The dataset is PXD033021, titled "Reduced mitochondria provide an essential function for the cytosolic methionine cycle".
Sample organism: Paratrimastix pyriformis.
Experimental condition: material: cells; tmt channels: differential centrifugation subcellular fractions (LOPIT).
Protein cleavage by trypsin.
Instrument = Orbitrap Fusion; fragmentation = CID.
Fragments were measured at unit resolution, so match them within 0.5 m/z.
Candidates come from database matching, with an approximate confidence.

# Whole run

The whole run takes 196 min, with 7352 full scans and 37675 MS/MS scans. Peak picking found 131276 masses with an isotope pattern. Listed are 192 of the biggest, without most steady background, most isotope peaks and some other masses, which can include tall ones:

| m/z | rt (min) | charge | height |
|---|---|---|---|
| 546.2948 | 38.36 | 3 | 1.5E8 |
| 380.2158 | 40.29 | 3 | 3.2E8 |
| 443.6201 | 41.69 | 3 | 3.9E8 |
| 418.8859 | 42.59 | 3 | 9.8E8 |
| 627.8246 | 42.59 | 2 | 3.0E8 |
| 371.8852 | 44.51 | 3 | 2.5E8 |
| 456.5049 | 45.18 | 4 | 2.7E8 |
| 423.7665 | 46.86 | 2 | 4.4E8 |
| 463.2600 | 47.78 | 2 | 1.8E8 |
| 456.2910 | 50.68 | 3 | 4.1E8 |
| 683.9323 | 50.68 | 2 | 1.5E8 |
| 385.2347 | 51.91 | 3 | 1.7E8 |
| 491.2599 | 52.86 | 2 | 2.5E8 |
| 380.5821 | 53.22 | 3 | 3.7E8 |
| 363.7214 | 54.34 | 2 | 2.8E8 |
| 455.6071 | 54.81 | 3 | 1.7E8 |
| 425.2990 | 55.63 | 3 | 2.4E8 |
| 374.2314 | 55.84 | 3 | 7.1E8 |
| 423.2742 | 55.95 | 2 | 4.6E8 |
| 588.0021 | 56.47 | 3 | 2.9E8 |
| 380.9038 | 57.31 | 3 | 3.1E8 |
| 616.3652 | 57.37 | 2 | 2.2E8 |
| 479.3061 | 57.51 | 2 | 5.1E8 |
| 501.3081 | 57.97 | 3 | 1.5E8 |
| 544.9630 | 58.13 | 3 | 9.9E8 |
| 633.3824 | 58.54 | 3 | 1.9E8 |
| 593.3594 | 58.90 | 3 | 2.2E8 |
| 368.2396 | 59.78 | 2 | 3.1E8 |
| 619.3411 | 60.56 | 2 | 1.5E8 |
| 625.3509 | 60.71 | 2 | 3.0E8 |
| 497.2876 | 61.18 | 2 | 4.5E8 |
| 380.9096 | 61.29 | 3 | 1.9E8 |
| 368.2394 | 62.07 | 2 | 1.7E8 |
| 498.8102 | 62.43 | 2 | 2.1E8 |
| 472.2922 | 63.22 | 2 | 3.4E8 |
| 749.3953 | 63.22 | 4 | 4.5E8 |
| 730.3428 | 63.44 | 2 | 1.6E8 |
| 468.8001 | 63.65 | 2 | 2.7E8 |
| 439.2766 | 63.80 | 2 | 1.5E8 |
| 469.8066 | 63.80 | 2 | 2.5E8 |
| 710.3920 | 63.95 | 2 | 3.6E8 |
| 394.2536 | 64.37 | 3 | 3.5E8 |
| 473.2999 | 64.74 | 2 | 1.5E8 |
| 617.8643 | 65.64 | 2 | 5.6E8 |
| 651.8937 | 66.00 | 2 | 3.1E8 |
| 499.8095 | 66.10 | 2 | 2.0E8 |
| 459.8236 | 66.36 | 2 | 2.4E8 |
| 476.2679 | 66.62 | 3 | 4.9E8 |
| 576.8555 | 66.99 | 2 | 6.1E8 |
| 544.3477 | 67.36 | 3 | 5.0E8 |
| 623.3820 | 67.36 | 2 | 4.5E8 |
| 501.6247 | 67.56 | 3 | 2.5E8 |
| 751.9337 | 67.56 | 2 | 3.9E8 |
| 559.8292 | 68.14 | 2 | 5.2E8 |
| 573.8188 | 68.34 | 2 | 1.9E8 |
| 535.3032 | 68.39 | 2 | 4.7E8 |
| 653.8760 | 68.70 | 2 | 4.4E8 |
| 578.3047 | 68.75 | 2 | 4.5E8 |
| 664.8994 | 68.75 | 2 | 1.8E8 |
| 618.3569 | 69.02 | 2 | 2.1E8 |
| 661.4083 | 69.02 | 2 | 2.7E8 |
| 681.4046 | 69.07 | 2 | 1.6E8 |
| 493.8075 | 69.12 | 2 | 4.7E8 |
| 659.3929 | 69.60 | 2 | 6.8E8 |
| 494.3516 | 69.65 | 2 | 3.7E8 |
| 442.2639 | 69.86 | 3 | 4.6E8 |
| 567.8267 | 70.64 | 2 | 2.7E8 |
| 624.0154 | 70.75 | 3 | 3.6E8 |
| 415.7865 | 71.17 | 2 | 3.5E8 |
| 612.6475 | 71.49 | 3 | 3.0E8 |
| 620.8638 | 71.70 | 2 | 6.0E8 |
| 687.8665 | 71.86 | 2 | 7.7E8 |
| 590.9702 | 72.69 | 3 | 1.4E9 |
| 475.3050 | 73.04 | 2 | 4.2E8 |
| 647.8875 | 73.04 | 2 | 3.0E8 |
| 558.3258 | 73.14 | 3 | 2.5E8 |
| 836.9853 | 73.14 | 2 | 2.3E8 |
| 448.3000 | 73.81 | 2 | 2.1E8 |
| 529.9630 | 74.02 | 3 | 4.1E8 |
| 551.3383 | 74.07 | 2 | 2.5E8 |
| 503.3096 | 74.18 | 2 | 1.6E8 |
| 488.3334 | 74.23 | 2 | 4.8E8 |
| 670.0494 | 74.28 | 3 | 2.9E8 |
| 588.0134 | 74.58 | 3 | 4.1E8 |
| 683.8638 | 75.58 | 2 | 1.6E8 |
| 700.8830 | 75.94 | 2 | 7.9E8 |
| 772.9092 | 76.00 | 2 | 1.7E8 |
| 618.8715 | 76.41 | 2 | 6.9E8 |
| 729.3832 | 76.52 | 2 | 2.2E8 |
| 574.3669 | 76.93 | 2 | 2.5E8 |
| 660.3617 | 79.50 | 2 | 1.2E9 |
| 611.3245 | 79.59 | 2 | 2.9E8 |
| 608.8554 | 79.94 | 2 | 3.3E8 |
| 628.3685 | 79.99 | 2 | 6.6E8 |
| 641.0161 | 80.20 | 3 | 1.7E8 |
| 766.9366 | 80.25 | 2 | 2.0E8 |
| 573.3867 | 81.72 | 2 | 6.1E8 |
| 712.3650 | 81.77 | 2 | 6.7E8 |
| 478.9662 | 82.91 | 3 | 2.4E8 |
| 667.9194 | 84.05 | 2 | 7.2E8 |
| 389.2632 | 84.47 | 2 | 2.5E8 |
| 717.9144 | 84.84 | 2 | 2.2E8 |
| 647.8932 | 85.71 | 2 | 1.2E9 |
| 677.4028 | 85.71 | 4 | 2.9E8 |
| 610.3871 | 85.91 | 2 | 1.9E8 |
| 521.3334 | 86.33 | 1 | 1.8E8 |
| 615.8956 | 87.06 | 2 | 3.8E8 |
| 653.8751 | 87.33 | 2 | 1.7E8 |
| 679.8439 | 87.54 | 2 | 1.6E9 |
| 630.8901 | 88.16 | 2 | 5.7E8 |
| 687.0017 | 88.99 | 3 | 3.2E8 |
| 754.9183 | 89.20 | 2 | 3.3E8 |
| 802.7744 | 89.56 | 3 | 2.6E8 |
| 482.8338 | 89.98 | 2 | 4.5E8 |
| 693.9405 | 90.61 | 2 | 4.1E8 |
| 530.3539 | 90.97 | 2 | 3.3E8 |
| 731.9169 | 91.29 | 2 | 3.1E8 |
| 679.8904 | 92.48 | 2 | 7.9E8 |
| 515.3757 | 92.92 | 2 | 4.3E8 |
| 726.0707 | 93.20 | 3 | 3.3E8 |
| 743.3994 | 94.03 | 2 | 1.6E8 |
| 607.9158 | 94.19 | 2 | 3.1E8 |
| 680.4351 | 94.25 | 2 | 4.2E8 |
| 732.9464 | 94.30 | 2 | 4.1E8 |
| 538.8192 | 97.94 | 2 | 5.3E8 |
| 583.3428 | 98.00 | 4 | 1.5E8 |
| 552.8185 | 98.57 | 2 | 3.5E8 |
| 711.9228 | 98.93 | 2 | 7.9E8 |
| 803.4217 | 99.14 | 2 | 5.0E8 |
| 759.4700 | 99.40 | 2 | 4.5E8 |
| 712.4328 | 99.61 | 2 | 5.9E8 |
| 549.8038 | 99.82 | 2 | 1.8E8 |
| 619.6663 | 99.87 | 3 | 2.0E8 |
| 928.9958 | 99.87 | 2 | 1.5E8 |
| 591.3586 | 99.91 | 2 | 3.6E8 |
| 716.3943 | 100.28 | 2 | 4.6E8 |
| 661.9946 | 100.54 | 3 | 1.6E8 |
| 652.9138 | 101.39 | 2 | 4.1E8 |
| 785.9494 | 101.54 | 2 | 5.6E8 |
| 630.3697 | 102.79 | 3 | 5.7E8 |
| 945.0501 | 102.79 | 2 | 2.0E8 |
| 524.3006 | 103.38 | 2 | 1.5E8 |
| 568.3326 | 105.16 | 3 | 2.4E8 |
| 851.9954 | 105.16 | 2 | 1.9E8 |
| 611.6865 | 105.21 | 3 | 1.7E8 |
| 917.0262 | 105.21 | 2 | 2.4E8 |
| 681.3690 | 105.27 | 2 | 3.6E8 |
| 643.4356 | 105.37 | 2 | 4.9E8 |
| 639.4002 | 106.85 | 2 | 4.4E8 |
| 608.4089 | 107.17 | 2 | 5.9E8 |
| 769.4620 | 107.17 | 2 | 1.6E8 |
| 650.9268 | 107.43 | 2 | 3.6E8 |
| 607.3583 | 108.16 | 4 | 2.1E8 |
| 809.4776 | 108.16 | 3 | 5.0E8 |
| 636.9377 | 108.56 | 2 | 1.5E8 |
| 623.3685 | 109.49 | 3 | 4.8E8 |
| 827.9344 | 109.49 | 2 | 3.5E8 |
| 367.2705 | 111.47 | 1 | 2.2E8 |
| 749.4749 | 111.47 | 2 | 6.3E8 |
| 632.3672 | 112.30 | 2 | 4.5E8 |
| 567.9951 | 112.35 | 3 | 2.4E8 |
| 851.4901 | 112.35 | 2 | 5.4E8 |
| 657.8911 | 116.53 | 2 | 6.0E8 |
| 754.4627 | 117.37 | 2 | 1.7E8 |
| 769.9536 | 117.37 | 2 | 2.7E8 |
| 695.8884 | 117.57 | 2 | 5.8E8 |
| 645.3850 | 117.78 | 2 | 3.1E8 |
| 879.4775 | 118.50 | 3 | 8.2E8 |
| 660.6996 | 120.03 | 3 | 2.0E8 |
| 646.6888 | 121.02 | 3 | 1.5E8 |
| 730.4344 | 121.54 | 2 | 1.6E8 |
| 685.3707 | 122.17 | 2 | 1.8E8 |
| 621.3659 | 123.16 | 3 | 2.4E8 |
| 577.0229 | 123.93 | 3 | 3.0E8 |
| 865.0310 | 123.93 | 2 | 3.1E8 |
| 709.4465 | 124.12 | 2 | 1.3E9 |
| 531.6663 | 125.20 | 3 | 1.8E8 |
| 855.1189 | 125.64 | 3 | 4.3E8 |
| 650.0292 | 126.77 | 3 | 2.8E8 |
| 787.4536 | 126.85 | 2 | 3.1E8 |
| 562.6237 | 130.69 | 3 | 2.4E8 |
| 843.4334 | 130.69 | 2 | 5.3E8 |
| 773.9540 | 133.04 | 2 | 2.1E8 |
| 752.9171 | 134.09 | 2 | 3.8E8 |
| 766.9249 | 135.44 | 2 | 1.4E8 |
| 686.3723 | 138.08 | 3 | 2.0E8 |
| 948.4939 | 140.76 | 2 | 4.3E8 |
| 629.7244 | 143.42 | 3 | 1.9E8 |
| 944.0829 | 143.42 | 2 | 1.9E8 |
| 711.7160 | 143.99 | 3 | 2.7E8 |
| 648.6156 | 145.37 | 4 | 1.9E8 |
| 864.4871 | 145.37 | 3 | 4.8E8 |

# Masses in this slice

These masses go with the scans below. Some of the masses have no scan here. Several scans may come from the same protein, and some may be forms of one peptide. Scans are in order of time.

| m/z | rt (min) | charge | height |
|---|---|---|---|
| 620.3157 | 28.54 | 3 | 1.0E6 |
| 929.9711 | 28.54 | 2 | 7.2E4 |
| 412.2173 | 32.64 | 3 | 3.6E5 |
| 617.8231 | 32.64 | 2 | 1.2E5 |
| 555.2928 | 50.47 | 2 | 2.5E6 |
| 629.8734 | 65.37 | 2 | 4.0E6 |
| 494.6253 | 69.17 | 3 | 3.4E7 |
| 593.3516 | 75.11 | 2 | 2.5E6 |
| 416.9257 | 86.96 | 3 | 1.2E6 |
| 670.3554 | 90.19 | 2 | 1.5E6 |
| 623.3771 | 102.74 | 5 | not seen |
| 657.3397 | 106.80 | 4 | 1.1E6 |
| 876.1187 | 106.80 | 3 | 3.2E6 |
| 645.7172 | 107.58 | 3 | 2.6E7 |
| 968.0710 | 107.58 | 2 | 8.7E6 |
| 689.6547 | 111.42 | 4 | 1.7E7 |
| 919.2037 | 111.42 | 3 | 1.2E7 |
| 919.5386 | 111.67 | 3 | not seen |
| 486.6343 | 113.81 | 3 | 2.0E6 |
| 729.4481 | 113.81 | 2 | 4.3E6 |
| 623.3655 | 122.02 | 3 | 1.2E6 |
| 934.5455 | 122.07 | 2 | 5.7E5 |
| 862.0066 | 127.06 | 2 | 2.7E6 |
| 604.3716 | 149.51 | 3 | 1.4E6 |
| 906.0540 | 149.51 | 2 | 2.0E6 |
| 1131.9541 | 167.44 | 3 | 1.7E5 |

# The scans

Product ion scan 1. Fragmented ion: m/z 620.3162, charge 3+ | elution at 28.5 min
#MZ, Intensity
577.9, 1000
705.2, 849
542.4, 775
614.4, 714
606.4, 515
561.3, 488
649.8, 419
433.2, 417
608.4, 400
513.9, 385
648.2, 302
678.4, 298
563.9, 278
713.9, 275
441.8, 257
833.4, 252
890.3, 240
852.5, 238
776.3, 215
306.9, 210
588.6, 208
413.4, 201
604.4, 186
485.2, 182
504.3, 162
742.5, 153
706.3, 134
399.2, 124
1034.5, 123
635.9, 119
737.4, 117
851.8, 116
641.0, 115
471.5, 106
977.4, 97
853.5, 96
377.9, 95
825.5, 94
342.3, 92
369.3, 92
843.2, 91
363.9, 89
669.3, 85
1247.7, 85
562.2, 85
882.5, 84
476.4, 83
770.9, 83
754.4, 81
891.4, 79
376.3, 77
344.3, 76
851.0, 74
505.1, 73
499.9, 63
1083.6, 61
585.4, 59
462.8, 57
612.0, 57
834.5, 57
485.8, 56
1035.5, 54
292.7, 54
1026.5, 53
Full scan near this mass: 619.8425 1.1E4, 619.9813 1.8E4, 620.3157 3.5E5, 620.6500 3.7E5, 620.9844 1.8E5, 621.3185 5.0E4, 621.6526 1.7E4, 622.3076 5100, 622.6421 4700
Possible peptides:
1) (+229.16)-RPEAAAGSGGAGSGAGGSGR [confident, 99%]
Protein: Uncharacterized protein (PAPYR_5278, A0ABQ8UHR1)
Fragment annotation: y_4 = 376.3; y_5 = 433.2; y_6 = 504.3; y_7 = 561.3; y_8 = 648.2; y_9 = 705.2; y_10 = 776.3; y_11 = 833.4; y_12 = 890.3; y_13 = 977.4; y_14 = 1034.5; y_16^2 = 588.6; b_3^2 = 306.9; b_4^2 = 342.3; b_5 = 754.4; b_5^2 = 377.9; b_6 = 825.5; b_6^2 = 413.4; b_7 = 882.5; b_7^2 = 441.8; b_8^2 = 485.2; b_9 = 1026.5; b_9^2 = 513.9; b_10 = 1083.6; b_10^2 = 542.4; b_11^2 = 577.9; b_12^2 = 606.4; b_13^2 = 649.8; b_14^2 = 678.4; b_15^2 = 713.9; b_16^2 = 742.5; b_17^2 = 770.9; b_19^2 = 843.2; b_13-H2O^2 = 641.0; b_14-H2O^2 = 669.3; y_19^2 or b_5-NH3 = 737.4; precursor-H2O^3 = 614.4; y_7 iso1 = 562.2; y_9 iso1 = 706.3; y_11 iso1 = 834.5; y_12 iso1 = 891.4; y_14 iso1 = 1035.5

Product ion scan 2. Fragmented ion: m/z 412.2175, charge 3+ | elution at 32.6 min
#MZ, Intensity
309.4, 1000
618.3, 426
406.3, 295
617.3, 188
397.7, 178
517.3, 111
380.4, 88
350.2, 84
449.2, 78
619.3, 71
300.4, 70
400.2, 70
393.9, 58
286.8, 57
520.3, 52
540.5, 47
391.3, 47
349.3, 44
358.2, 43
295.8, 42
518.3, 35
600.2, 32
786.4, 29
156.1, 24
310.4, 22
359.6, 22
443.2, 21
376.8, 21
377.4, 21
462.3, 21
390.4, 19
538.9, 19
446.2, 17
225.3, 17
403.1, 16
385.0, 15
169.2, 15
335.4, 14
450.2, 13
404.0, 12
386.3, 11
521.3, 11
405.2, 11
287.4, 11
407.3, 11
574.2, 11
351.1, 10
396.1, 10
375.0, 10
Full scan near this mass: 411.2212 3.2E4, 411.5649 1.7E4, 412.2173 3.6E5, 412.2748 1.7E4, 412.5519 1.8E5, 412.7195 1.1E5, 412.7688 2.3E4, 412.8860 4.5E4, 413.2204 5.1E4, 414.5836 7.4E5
Possible peptides:
1) (+229.16)-SEATPAVGHH [confident, 99%]
Protein: Response regulator (PAPYR_5557, A0ABQ8UH70)
Fragment annotation: y_1 = 156.1; y_3 = 350.2; y_4 = 449.2; y_5 = 520.3; y_6 = 617.3; y_6^2 = 309.4; y_7^2 = 359.6; b_3 = 517.3; b_4 = 618.3; b_5^2 = 358.2; b_6 = 786.4; b_6^2 = 393.9; b_7^2 = 443.2; b_5-H2O^2 = 349.3; precursor-H2O^3 = 406.3; y_3 iso1 = 351.1; y_4 iso1 = 450.2; b_3 iso1 = 518.3; y_5 iso1 = 521.3; b_4 iso1 = 619.3

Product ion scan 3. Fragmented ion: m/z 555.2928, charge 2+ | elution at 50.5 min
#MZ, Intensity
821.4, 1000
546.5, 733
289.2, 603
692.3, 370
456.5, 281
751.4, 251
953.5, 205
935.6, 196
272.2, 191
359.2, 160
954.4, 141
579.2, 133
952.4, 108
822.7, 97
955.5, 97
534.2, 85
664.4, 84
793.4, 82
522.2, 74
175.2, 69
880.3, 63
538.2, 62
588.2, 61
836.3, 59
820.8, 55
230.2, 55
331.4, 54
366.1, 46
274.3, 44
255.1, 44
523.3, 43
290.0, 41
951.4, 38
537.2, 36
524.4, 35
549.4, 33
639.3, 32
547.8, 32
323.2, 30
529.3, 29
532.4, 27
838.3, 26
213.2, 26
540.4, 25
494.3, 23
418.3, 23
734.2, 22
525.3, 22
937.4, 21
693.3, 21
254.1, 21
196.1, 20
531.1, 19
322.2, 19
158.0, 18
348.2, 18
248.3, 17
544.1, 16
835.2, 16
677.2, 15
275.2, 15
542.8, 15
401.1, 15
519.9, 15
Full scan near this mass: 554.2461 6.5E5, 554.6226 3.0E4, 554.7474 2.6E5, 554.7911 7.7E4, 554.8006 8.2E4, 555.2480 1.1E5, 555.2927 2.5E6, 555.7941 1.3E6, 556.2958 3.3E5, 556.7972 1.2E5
Possible peptides:
1) (+229.16)-EYGIENR [confident, 99%]
Protein: Uncharacterized protein (PAPYR_5278, A0ABQ8UHR1)
Fragment annotation: y_1 = 175.2; y_2 = 289.2; y_3 = 418.3; y_5 = 588.2; y_6 = 751.4; b_1 = 359.2; b_2 = 522.2; b_3 = 579.2; b_4 = 692.3; b_5 = 821.4; b_6 = 935.6; y_2-NH3 = 272.2; y_6-NH3 = 734.2; a_2 = 494.3; a_4 = 664.4; a_5 = 793.4; precursor-H2O^2 = 546.5; b_4 iso1 = 693.3

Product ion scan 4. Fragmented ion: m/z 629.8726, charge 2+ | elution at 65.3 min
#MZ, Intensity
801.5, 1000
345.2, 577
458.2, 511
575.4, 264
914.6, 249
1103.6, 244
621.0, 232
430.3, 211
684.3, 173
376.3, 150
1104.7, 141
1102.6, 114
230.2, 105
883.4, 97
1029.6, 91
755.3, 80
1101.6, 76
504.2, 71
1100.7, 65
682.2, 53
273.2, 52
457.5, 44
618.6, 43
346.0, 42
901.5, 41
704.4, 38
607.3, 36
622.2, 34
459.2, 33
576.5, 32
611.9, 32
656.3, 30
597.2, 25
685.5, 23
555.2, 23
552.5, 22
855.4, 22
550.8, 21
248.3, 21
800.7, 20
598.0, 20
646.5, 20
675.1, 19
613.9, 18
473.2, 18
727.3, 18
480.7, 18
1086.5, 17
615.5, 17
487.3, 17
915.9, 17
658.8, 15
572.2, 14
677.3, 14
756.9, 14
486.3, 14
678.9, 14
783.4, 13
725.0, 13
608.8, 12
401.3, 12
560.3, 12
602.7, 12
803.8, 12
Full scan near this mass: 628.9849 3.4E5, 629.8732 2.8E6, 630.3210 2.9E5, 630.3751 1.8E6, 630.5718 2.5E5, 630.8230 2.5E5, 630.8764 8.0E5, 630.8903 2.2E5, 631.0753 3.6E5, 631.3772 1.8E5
Possible peptides:
1) (+229.16)-DLPEAQK(+229.16) [tentative, 60%]
2) (+229.16)-DIPEAQK(+229.16) [tentative, 40%]
I/L variants: identical fragment masses.
Protein: Uncharacterized protein (PAPYR_5278, A0ABQ8UHR1)
Fragment annotation (best match): y_1 = 376.3; y_2 = 504.2; y_3 = 575.4; y_4 = 704.4; y_5 = 801.5; y_6 = 914.6; b_1 = 345.2; b_2 = 458.2; b_3 = 555.2; b_4 = 684.3; b_5 = 755.3; b_6 = 883.4; a_2 = 430.3; a_4 = 656.3; a_6 = 855.4; precursor-H2O^2 = 621.0; b_2 iso1 = 459.2; y_3 iso1 = 576.5; b_4 iso1 = 685.5

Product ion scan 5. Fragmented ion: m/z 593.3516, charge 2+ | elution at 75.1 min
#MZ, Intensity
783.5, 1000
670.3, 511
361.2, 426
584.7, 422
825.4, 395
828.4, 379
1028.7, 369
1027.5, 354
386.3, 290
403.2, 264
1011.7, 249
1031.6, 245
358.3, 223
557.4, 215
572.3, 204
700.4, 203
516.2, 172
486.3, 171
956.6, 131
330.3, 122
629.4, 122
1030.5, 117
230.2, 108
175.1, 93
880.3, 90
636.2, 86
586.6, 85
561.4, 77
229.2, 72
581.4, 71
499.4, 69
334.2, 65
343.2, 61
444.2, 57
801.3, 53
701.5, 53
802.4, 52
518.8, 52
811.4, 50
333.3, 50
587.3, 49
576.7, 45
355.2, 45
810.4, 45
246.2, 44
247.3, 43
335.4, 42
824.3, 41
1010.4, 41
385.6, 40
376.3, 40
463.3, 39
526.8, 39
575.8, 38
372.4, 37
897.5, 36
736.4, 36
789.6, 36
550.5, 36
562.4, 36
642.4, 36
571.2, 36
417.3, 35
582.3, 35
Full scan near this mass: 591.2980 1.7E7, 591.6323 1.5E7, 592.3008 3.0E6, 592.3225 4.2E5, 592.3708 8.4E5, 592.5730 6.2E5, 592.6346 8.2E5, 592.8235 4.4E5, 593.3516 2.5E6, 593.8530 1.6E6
Possible peptides:
1) (+229.16)-QQAILPMR [confident, 99%]
Protein: Uncharacterized protein (PAPYR_3560, A0ABQ8UQ65)
Fragment annotation: y_1 = 175.1; y_3 = 403.2; y_4 = 516.2; y_5 = 629.4; y_6 = 700.4; y_7 = 828.4; b_1 = 358.3; b_2 = 486.3; b_3 = 557.4; b_4 = 670.3; b_5 = 783.5; b_7 = 1011.7; y_3-NH3 = 386.3; y_7-NH3 = 811.4; a_1 = 330.3; a_4 = 642.4; precursor-H2O^2 = 584.7; y_6 iso1 = 701.5

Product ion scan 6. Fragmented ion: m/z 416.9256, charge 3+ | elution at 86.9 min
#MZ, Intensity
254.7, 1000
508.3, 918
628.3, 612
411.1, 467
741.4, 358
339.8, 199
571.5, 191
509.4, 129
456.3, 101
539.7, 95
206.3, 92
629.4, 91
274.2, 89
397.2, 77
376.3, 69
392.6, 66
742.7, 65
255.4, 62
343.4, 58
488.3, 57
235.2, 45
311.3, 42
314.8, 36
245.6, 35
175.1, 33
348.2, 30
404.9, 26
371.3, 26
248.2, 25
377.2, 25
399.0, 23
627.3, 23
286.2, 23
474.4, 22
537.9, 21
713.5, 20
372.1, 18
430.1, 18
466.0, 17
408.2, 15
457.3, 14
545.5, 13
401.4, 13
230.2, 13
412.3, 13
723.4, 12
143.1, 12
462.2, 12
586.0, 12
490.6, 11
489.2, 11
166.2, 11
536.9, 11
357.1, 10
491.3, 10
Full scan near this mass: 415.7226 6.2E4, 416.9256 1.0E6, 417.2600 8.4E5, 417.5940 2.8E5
Possible peptides:
1) (+229.16)-LIN(+0.98)GLPHVR [confident, 99%]
Protein: Uncharacterized protein (PAPYR_5278, A0ABQ8UHR1)
Fragment annotation: y_1 = 175.1; y_2 = 274.2; y_3^2 = 206.3; y_4 = 508.3; y_4^2 = 254.7; y_5^2 = 311.3; y_6^2 = 339.8; y_7^2 = 397.2; b_1 = 343.4; b_2 = 456.3; b_3 = 571.5; b_4 = 628.3; b_4^2 = 314.8; b_5 = 741.4; b_5^2 = 371.3; b_7^2 = 488.3; b_8^2 = 537.9; b_2 iso1 = 457.3; y_4 iso1 = 509.4; b_4 iso1 = 629.4

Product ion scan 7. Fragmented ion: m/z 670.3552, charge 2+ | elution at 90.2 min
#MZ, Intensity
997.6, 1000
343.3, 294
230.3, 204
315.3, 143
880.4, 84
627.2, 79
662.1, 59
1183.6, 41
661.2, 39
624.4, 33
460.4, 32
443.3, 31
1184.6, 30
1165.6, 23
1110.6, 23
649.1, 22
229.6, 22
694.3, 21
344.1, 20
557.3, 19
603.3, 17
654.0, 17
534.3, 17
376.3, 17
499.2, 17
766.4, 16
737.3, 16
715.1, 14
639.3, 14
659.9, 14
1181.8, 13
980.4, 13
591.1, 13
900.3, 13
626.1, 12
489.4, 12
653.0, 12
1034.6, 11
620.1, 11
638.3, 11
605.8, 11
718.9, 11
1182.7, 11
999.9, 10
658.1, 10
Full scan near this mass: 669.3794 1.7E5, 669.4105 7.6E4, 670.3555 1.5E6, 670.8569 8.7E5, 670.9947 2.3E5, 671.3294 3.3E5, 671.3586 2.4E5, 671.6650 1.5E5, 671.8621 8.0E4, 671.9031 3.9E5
Possible peptides:
1) (+229.16)-IPYYNPGMR [confident, 99%]
Protein: Fructose-1-phosphate kinase (PAPYR_2882, A0ABQ8UNA9)
Fragment annotation: y_4 = 460.4; y_8 = 997.6; b_1 = 343.3; b_5 = 880.4; b_8 = 1165.6; y_4-NH3 = 443.3; a_1 = 315.3

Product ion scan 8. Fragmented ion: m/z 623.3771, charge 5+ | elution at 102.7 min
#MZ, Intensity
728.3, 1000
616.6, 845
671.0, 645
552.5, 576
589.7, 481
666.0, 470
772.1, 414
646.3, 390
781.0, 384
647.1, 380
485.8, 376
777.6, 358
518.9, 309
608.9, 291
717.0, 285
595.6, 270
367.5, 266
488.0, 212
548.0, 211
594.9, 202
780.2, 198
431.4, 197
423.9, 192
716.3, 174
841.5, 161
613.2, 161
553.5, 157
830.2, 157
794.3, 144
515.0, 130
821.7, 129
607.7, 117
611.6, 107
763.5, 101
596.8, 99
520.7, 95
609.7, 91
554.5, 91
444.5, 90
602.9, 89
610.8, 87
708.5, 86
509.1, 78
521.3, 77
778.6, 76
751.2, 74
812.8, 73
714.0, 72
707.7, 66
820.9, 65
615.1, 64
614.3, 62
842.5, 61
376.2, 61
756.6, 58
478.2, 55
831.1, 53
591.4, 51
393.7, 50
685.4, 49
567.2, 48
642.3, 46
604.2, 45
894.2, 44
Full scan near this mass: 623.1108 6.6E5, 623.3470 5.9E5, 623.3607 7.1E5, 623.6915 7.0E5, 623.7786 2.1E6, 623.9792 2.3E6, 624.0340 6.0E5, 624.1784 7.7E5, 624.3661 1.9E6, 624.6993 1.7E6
Possible peptides:
1) (+229.16)-K(+229.16)QTAYQLYVQTNLEQIK(+229.16)K(+229.16) [confident, 99%]
Protein: Response regulator (PAPYR_5557, A0ABQ8UH70)
Fragment annotation: y_1 = 376.2; y_2^2 = 367.5; y_3^2 = 423.9; y_4^2 = 488.0; y_5^2 = 552.5; y_6^2 = 608.9; y_7^2 = 666.0; y_9^2 = 781.0; y_10^2 = 830.2; b_4^2 = 444.5; b_6^2 = 589.7; b_8^2 = 728.3; b_9^2 = 777.6; b_10^2 = 841.5

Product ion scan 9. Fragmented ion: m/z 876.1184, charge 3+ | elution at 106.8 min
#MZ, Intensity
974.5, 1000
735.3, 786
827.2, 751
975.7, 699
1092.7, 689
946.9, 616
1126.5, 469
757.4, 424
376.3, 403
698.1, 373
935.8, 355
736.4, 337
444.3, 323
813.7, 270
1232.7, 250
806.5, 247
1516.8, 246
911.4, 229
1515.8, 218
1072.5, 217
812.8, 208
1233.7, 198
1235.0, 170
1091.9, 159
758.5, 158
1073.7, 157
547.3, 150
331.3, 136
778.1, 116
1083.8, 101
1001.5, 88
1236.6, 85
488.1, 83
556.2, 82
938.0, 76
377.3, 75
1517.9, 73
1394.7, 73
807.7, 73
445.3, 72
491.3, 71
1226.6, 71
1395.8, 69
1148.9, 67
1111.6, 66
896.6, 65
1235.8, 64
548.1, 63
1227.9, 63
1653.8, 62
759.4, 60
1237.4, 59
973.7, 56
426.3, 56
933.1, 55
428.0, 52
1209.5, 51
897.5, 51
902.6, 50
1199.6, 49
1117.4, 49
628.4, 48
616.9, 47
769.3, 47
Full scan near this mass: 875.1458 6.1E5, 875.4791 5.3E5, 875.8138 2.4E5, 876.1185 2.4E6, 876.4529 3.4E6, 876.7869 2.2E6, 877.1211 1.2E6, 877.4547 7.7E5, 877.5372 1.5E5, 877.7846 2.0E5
Possible peptides:
1) (+229.16)-TIPSEPFAC(+57.02)PADHPAAPFDK(+229.16) [confident, 99%]
Protein: Uncharacterized protein (PAPYR_3560, A0ABQ8UQ65)
Fragment annotation: y_1 = 376.3; y_2 = 491.3; y_4 = 735.3; y_5 = 806.5; y_7 = 974.5; y_7^2 = 488.1; y_8 = 1111.6; y_8^2 = 556.2; y_9 = 1226.6; y_11 = 1394.7; y_11^2 = 698.1; y_12^2 = 778.1; y_13^2 = 813.7; y_15^2 = 935.8; y_18^2 = 1091.9; b_1 = 331.3; b_2 = 444.3; b_4 = 628.4; b_5 = 757.4; b_7 = 1001.5; b_8 = 1072.5; b_9 = 1232.7; b_9^2 = 616.9; b_12 = 1515.8; b_13^2 = 827.2; b_15^2 = 911.4; b_16^2 = 946.9; b_19^2 = 1126.5; y_9-NH3 = 1209.5; b_2-H2O = 426.3; y_1 iso1 = 377.3; b_2 iso1 = 445.3; y_4 iso1 = 736.4; y_5 iso1 = 807.7; y_7 iso1 = 975.7; b_9 iso1 = 1233.7; y_11 iso1 = 1395.8; b_12 iso1 = 1516.8

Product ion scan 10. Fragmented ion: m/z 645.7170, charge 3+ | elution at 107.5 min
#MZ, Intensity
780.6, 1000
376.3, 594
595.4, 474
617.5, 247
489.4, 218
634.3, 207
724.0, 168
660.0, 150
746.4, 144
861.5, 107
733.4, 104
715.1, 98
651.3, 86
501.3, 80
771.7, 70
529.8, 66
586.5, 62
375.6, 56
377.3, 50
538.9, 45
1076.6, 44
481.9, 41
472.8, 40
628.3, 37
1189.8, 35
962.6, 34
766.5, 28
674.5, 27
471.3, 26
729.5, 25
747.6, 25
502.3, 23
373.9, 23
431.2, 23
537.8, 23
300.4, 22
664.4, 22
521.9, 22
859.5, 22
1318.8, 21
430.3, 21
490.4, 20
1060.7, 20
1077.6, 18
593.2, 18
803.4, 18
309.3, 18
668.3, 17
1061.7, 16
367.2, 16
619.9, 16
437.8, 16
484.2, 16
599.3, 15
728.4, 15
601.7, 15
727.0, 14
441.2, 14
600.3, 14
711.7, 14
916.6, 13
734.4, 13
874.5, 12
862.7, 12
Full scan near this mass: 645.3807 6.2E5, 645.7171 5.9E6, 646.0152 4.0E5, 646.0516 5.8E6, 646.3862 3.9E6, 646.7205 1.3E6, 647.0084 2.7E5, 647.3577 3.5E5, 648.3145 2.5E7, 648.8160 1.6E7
Possible peptides:
1) (+229.16)-QLYVQTNLEQIK(+229.16) [confident, 99%]
Protein: Response regulator (PAPYR_5557, A0ABQ8UH70)
Fragment annotation: y_1 = 376.3; y_2 = 489.4; y_3 = 617.5; y_4 = 746.4; y_4^2 = 373.9; y_5 = 859.5; y_5^2 = 430.3; y_7^2 = 537.8; b_3 = 634.3; b_4 = 733.4; b_5 = 861.5; b_6 = 962.6; b_6^2 = 481.9; b_7 = 1076.6; b_7^2 = 538.9; b_8 = 1189.8; b_8^2 = 595.4; b_9 = 1318.8; b_9^2 = 660.0; b_11^2 = 780.6; y_4-NH3 = 729.5; b_6-H2O^2 = 472.8; b_8-H2O^2 = 586.5; b_10-H2O^2 = 715.1; y_9^2 or b_9-H2O^2 = 651.3; b_10^2 or y_10-H2O^2 = 724.0; y_1 iso1 = 377.3; y_2 iso1 = 490.4; b_4 iso1 = 734.4; y_4 iso1 = 747.6; b_7 iso1 = 1077.6

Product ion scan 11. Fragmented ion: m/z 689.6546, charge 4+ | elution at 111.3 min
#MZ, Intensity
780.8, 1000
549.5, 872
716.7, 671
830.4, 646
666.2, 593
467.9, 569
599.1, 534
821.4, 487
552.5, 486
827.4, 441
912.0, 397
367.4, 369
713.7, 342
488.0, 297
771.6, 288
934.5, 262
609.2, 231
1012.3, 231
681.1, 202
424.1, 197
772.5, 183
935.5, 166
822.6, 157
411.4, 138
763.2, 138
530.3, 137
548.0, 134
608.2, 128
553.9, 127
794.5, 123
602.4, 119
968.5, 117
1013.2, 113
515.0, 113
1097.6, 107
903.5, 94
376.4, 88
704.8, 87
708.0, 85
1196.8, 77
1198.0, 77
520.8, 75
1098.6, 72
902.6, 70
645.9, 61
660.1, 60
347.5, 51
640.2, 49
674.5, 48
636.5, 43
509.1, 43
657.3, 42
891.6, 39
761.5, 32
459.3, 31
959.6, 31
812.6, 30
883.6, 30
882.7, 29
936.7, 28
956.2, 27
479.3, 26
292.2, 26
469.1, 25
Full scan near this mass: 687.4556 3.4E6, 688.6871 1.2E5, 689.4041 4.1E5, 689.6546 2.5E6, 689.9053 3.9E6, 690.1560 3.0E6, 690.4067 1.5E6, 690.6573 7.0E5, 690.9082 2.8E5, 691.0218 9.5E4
Against scan 8, this peptide measures about 357.26 Da lighter. Recurring here: scan 8's y_2^2, y_3^2, y_4^2, y_5^2, y_6^2, y_7^2, y_9^2 and y_10^2. Moved by the same mass, divided by the ion's charge: that scan's b_6^2 to 411.4 (b_5^2 here), b_9^2 to 599.1 (b_8^2 here).
Possible peptides:
1) (+229.16)-QTAYQLYVQTNLEQIK(+229.16)K(+229.16) [confident, 99%]
Protein: Response regulator (PAPYR_5557, A0ABQ8UH70)
Fragment annotation: y_1 = 376.4; y_2^2 = 367.4; y_3^2 = 424.1; y_4^2 = 488.0; y_5^2 = 552.5; y_6^2 = 609.2; y_7^2 = 666.2; y_8^2 = 716.7; y_9^2 = 780.8; y_9^3 = 520.8; y_10^2 = 830.4; y_10^3 = 553.9; y_11^2 = 912.0; y_11^3 = 608.2; y_12^2 = 968.5; y_12^3 = 645.9; b_2 = 459.3; b_3 = 530.3; b_5 = 821.4; b_5^2 = 411.4; b_6 = 934.5; b_6^2 = 467.9; b_7 = 1097.6; b_8 = 1196.8; b_8^2 = 599.1; b_10^2 = 713.7; b_12^2 = 827.4; b_13^2 = 891.6; b_15^2 = 1012.3; y_9-H2O^2 = 771.6; y_11-H2O^2 = 902.6; b_11-H2O^2 = 761.5; b_13-H2O^2 = 882.7; b_6 iso1 = 935.5; b_7 iso1 = 1098.6

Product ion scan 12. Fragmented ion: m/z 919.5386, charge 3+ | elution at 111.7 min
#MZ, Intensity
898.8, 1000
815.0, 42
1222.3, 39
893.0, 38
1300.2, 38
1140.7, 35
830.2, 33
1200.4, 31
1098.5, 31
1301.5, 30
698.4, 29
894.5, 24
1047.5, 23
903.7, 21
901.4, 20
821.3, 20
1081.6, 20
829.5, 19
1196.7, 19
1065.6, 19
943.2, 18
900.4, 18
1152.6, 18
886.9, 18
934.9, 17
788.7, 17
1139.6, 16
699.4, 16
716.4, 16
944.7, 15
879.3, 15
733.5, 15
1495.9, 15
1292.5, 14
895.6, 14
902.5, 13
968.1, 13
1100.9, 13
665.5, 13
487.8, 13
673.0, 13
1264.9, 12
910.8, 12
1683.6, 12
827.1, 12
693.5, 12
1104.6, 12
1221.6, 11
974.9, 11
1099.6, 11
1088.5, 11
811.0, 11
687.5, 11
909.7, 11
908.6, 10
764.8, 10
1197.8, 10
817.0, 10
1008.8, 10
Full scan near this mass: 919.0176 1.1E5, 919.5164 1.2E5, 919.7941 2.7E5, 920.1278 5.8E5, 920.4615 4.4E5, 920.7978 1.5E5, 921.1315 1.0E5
Possible peptides:
1) (+229.16)-QTAYQLYVQTNLEQIK(+229.16)K(+229.16) isolated at M+1 [fairly confident, 90%]
Protein: Response regulator (PAPYR_5557, A0ABQ8UH70)
Fragment annotation: y_10^2 = 830.2

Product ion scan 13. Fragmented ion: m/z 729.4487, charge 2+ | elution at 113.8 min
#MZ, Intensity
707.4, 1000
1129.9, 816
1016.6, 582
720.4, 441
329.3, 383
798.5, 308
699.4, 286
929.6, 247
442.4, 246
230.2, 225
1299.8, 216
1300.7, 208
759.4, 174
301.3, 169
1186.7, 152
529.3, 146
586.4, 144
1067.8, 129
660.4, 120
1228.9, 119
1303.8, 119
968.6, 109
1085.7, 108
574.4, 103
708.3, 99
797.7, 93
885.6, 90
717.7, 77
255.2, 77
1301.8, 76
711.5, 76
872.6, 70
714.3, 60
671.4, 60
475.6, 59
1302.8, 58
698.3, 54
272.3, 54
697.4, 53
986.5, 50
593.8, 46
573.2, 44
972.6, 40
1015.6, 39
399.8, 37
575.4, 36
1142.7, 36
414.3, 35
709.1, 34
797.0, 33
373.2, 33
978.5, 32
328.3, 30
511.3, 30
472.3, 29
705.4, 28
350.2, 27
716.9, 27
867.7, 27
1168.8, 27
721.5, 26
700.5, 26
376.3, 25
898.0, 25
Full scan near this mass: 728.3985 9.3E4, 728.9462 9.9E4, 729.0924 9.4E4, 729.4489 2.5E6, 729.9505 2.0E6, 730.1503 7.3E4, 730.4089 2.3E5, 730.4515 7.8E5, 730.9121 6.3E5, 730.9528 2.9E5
Possible peptides:
1) (+229.16)-VLSGIVLGSIDR [confident, 99%]
Protein: Uncharacterized protein (PAPYR_3816, A0ABQ8ULM6)
Fragment annotation: y_6 = 660.4; y_7 = 759.4; y_8 = 872.6; y_9 = 929.6; y_10 = 1016.6; y_11 = 1129.9; b_1 = 329.3; b_2 = 442.4; b_4 = 586.4; b_5 = 699.4; b_6 = 798.5; b_8 = 968.6; b_10 = 1168.8; y_4-H2O = 472.3; b_3-H2O = 511.3; a_1 = 301.3; a_2 = 414.3; a_5 = 671.4; b_3 or y_5-H2O = 529.3; precursor-H2O^2 = 720.4; b_5 iso1 = 700.5

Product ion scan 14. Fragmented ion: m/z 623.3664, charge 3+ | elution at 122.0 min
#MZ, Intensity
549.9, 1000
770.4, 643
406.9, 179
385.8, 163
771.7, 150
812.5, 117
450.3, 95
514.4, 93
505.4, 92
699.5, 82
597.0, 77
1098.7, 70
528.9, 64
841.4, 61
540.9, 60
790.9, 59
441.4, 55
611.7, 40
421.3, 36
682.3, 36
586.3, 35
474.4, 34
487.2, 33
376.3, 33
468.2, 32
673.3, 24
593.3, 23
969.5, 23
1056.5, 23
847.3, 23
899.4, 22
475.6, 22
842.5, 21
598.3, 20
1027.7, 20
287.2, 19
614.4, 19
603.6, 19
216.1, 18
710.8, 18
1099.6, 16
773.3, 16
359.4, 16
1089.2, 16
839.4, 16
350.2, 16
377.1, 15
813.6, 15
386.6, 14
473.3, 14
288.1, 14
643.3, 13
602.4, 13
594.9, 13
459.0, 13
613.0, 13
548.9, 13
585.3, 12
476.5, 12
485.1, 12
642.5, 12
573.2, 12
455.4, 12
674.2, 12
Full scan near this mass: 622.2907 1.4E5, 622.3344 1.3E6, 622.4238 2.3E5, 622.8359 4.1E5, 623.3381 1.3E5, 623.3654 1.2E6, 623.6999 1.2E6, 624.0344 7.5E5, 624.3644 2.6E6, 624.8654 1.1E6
Possible peptides:
1) (+229.16)-ELNLLSQAPSVQALR [confident, 99%]
Protein: Ion-transporting P-type ATPase (PAPYR_7381, A0ABQ8UD79)
Fragment annotation: y_4 = 487.2; y_6 = 673.3; y_7 = 770.4; y_7^2 = 385.8; y_8 = 841.4; y_8^2 = 421.3; y_9 = 969.5; y_10 = 1056.5; y_10^2 = 528.9; b_5 = 812.5; b_5^2 = 406.9; b_6 = 899.4; b_6^2 = 450.3; b_7^2 = 514.4; b_8 = 1098.7; b_8^2 = 549.9; b_13^2 = 790.9; b_7-H2O^2 = 505.4; b_8-H2O^2 = 540.9; y_6 iso1 = 674.2; b_5 iso1 = 813.6; y_8 iso1 = 842.5; b_8 iso1 = 1099.6

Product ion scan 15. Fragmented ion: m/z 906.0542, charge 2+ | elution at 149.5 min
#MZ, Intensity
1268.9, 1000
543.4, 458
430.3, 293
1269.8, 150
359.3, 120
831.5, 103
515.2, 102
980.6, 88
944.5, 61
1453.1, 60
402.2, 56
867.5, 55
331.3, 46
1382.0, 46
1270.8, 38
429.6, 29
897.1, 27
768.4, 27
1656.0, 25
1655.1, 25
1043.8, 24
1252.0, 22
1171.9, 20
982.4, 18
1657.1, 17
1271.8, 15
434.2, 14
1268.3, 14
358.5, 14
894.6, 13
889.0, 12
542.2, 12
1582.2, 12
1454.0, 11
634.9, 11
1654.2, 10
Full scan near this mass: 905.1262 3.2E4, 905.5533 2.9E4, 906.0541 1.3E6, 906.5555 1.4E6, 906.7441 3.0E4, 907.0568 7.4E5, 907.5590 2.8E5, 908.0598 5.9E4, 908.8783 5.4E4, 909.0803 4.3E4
Possible peptides:
1) (+229.16)-EAIPQVLPVALYLR [confident, 99%]
Protein: Uncharacterized protein (PAPYR_5278, A0ABQ8UHR1)
Fragment annotation: y_7 = 831.5; y_8 = 944.5; y_9 = 1043.8; y_10 = 1171.9; y_11 = 1268.9; y_12 = 1382.0; y_13 = 1453.1; b_1 = 359.3; b_2 = 430.3; b_3 = 543.4; b_5 = 768.4; b_6 = 867.5; b_7 = 980.6; y_11-NH3 = 1252.0; a_1 = 331.3; a_2 = 402.2; a_3 = 515.2; precursor-H2O^2 = 897.1; y_11 iso1 = 1269.8; y_13 iso1 = 1454.0

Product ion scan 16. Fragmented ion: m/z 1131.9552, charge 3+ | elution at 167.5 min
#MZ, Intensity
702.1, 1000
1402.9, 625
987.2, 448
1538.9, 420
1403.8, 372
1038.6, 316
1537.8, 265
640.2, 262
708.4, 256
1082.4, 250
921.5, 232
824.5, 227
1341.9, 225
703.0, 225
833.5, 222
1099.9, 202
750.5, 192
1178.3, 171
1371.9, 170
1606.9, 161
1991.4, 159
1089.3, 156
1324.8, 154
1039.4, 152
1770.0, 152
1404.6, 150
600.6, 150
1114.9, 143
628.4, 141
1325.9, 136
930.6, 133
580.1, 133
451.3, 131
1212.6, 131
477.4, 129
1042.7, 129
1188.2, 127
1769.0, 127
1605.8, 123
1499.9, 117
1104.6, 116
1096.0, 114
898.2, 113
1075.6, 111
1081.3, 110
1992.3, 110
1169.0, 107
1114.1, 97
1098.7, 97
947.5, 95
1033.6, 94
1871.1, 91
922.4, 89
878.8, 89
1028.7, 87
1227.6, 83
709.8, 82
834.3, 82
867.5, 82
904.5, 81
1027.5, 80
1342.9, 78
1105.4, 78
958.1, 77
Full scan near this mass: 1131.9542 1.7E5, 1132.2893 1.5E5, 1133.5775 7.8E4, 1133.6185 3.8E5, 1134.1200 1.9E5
Possible peptides:
1) (+229.16)-ILATSQSGQWVVFSGSLPPGLPPEALGEAVR isolated at M+1 [tentative, 60%]
Protein: Fructose-1-phosphate kinase (PAPYR_2882, A0ABQ8UNA9), if the peptide is right
Fragment annotation: y_10 = 1038.6; y_14 = 1402.9; y_14^2 = 702.1; y_19^2 = 947.5; b_4 = 628.4; b_7 = 930.6; b_12 = 1499.9; b_21^2 = 1178.3; b_9-NH3 = 1098.7; b_17-H2O^2 = 987.2; a_4 = 600.6; y_14 iso1 = 1403.8

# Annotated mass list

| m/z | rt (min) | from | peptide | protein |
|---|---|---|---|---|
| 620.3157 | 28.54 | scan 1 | (+229.16)-RPEAAAGSGGAGSGAGGSGR | Uncharacterized protein (A0ABQ8UHR1) |
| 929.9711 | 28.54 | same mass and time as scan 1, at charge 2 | (+229.16)-RPEAAAGSGGAGSGAGGSGR | Uncharacterized protein (A0ABQ8UHR1) |
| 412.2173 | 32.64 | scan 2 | (+229.16)-SEATPAVGHH | Response regulator (A0ABQ8UH70) |
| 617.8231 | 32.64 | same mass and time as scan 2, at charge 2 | (+229.16)-SEATPAVGHH | Response regulator (A0ABQ8UH70) |
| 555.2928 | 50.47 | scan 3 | (+229.16)-EYGIENR | Uncharacterized protein (A0ABQ8UHR1) |
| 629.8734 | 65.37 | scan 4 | (+229.16)-DLPEAQK(+229.16) (I or L uncertain) | Uncharacterized protein (A0ABQ8UHR1) |
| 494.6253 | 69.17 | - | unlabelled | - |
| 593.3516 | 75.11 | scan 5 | (+229.16)-QQAILPMR | Uncharacterized protein (A0ABQ8UQ65) |
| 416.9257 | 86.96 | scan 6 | (+229.16)-LIN(+0.98)GLPHVR | Uncharacterized protein (A0ABQ8UHR1) |
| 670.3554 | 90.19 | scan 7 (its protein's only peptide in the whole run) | (+229.16)-IPYYNPGMR | Fructose-1-phosphate kinase (A0ABQ8UNA9) (rests on one peptide) |
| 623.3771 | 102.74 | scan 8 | (+229.16)-K(+229.16)QTAYQLYVQTNLEQIK(+229.16)K(+229.16) | Response regulator (A0ABQ8UH70) |
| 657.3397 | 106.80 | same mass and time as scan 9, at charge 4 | (+229.16)-TIPSEPFAC(+57.02)PADHPAAPFDK(+229.16) | Uncharacterized protein (A0ABQ8UQ65) |
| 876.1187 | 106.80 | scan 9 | (+229.16)-TIPSEPFAC(+57.02)PADHPAAPFDK(+229.16) | Uncharacterized protein (A0ABQ8UQ65) |
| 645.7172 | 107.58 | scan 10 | (+229.16)-QLYVQTNLEQIK(+229.16) | Response regulator (A0ABQ8UH70) |
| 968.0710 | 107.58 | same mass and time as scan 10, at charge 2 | (+229.16)-QLYVQTNLEQIK(+229.16) | Response regulator (A0ABQ8UH70) |
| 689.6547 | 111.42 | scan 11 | (+229.16)-QTAYQLYVQTNLEQIK(+229.16)K(+229.16) | Response regulator (A0ABQ8UH70) |
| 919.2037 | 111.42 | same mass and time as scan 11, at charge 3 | (+229.16)-QTAYQLYVQTNLEQIK(+229.16)K(+229.16) | Response regulator (A0ABQ8UH70) |
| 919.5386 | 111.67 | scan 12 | (+229.16)-QTAYQLYVQTNLEQIK(+229.16)K(+229.16) isolated at M+1 | Response regulator (A0ABQ8UH70) |
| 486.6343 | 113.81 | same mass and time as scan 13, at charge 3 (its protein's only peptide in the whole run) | (+229.16)-VLSGIVLGSIDR | Uncharacterized protein (A0ABQ8ULM6) (rests on one peptide) |
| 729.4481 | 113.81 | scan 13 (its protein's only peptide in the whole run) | (+229.16)-VLSGIVLGSIDR | Uncharacterized protein (A0ABQ8ULM6) (rests on one peptide) |
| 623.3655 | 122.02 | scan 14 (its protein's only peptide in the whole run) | (+229.16)-ELNLLSQAPSVQALR | Ion-transporting P-type ATPase (A0ABQ8UD79) (rests on one peptide) |
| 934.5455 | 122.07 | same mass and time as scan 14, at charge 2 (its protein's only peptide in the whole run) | (+229.16)-ELNLLSQAPSVQALR | Ion-transporting P-type ATPase (A0ABQ8UD79) (rests on one peptide) |
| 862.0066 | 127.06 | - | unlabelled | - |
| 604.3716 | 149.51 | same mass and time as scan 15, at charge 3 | (+229.16)-EAIPQVLPVALYLR | Uncharacterized protein (A0ABQ8UHR1) |
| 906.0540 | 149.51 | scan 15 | (+229.16)-EAIPQVLPVALYLR | Uncharacterized protein (A0ABQ8UHR1) |
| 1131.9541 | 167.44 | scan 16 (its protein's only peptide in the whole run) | (+229.16)-ILATSQSGQWVVFSGSLPPGLPPEALGEAVR isolated at M+1 (uncertain) | Fructose-1-phosphate kinase (A0ABQ8UNA9), if the peptide is right (rests on one peptide) |

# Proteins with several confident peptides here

- Scans 1, 3, 4, 6 and 15: 5 peptides of Uncharacterized protein (PAPYR_5278, A0ABQ8UHR1). These scans cover residues 50-56, 311-319, 367-386, 483-489 and 514-527 of its 634 residues.
- Scans 2, 8, 10, 11 and 12: 4 peptides of Response regulator (PAPYR_5557, A0ABQ8UH70). These scans cover residues 2697-2706 and 2709-2726 of its 2758 residues.
- Scans 5 and 9: 2 peptides of Uncharacterized protein (PAPYR_3560, A0ABQ8UQ65). These scans cover residues 21-40 and 276-283 of its 297 residues.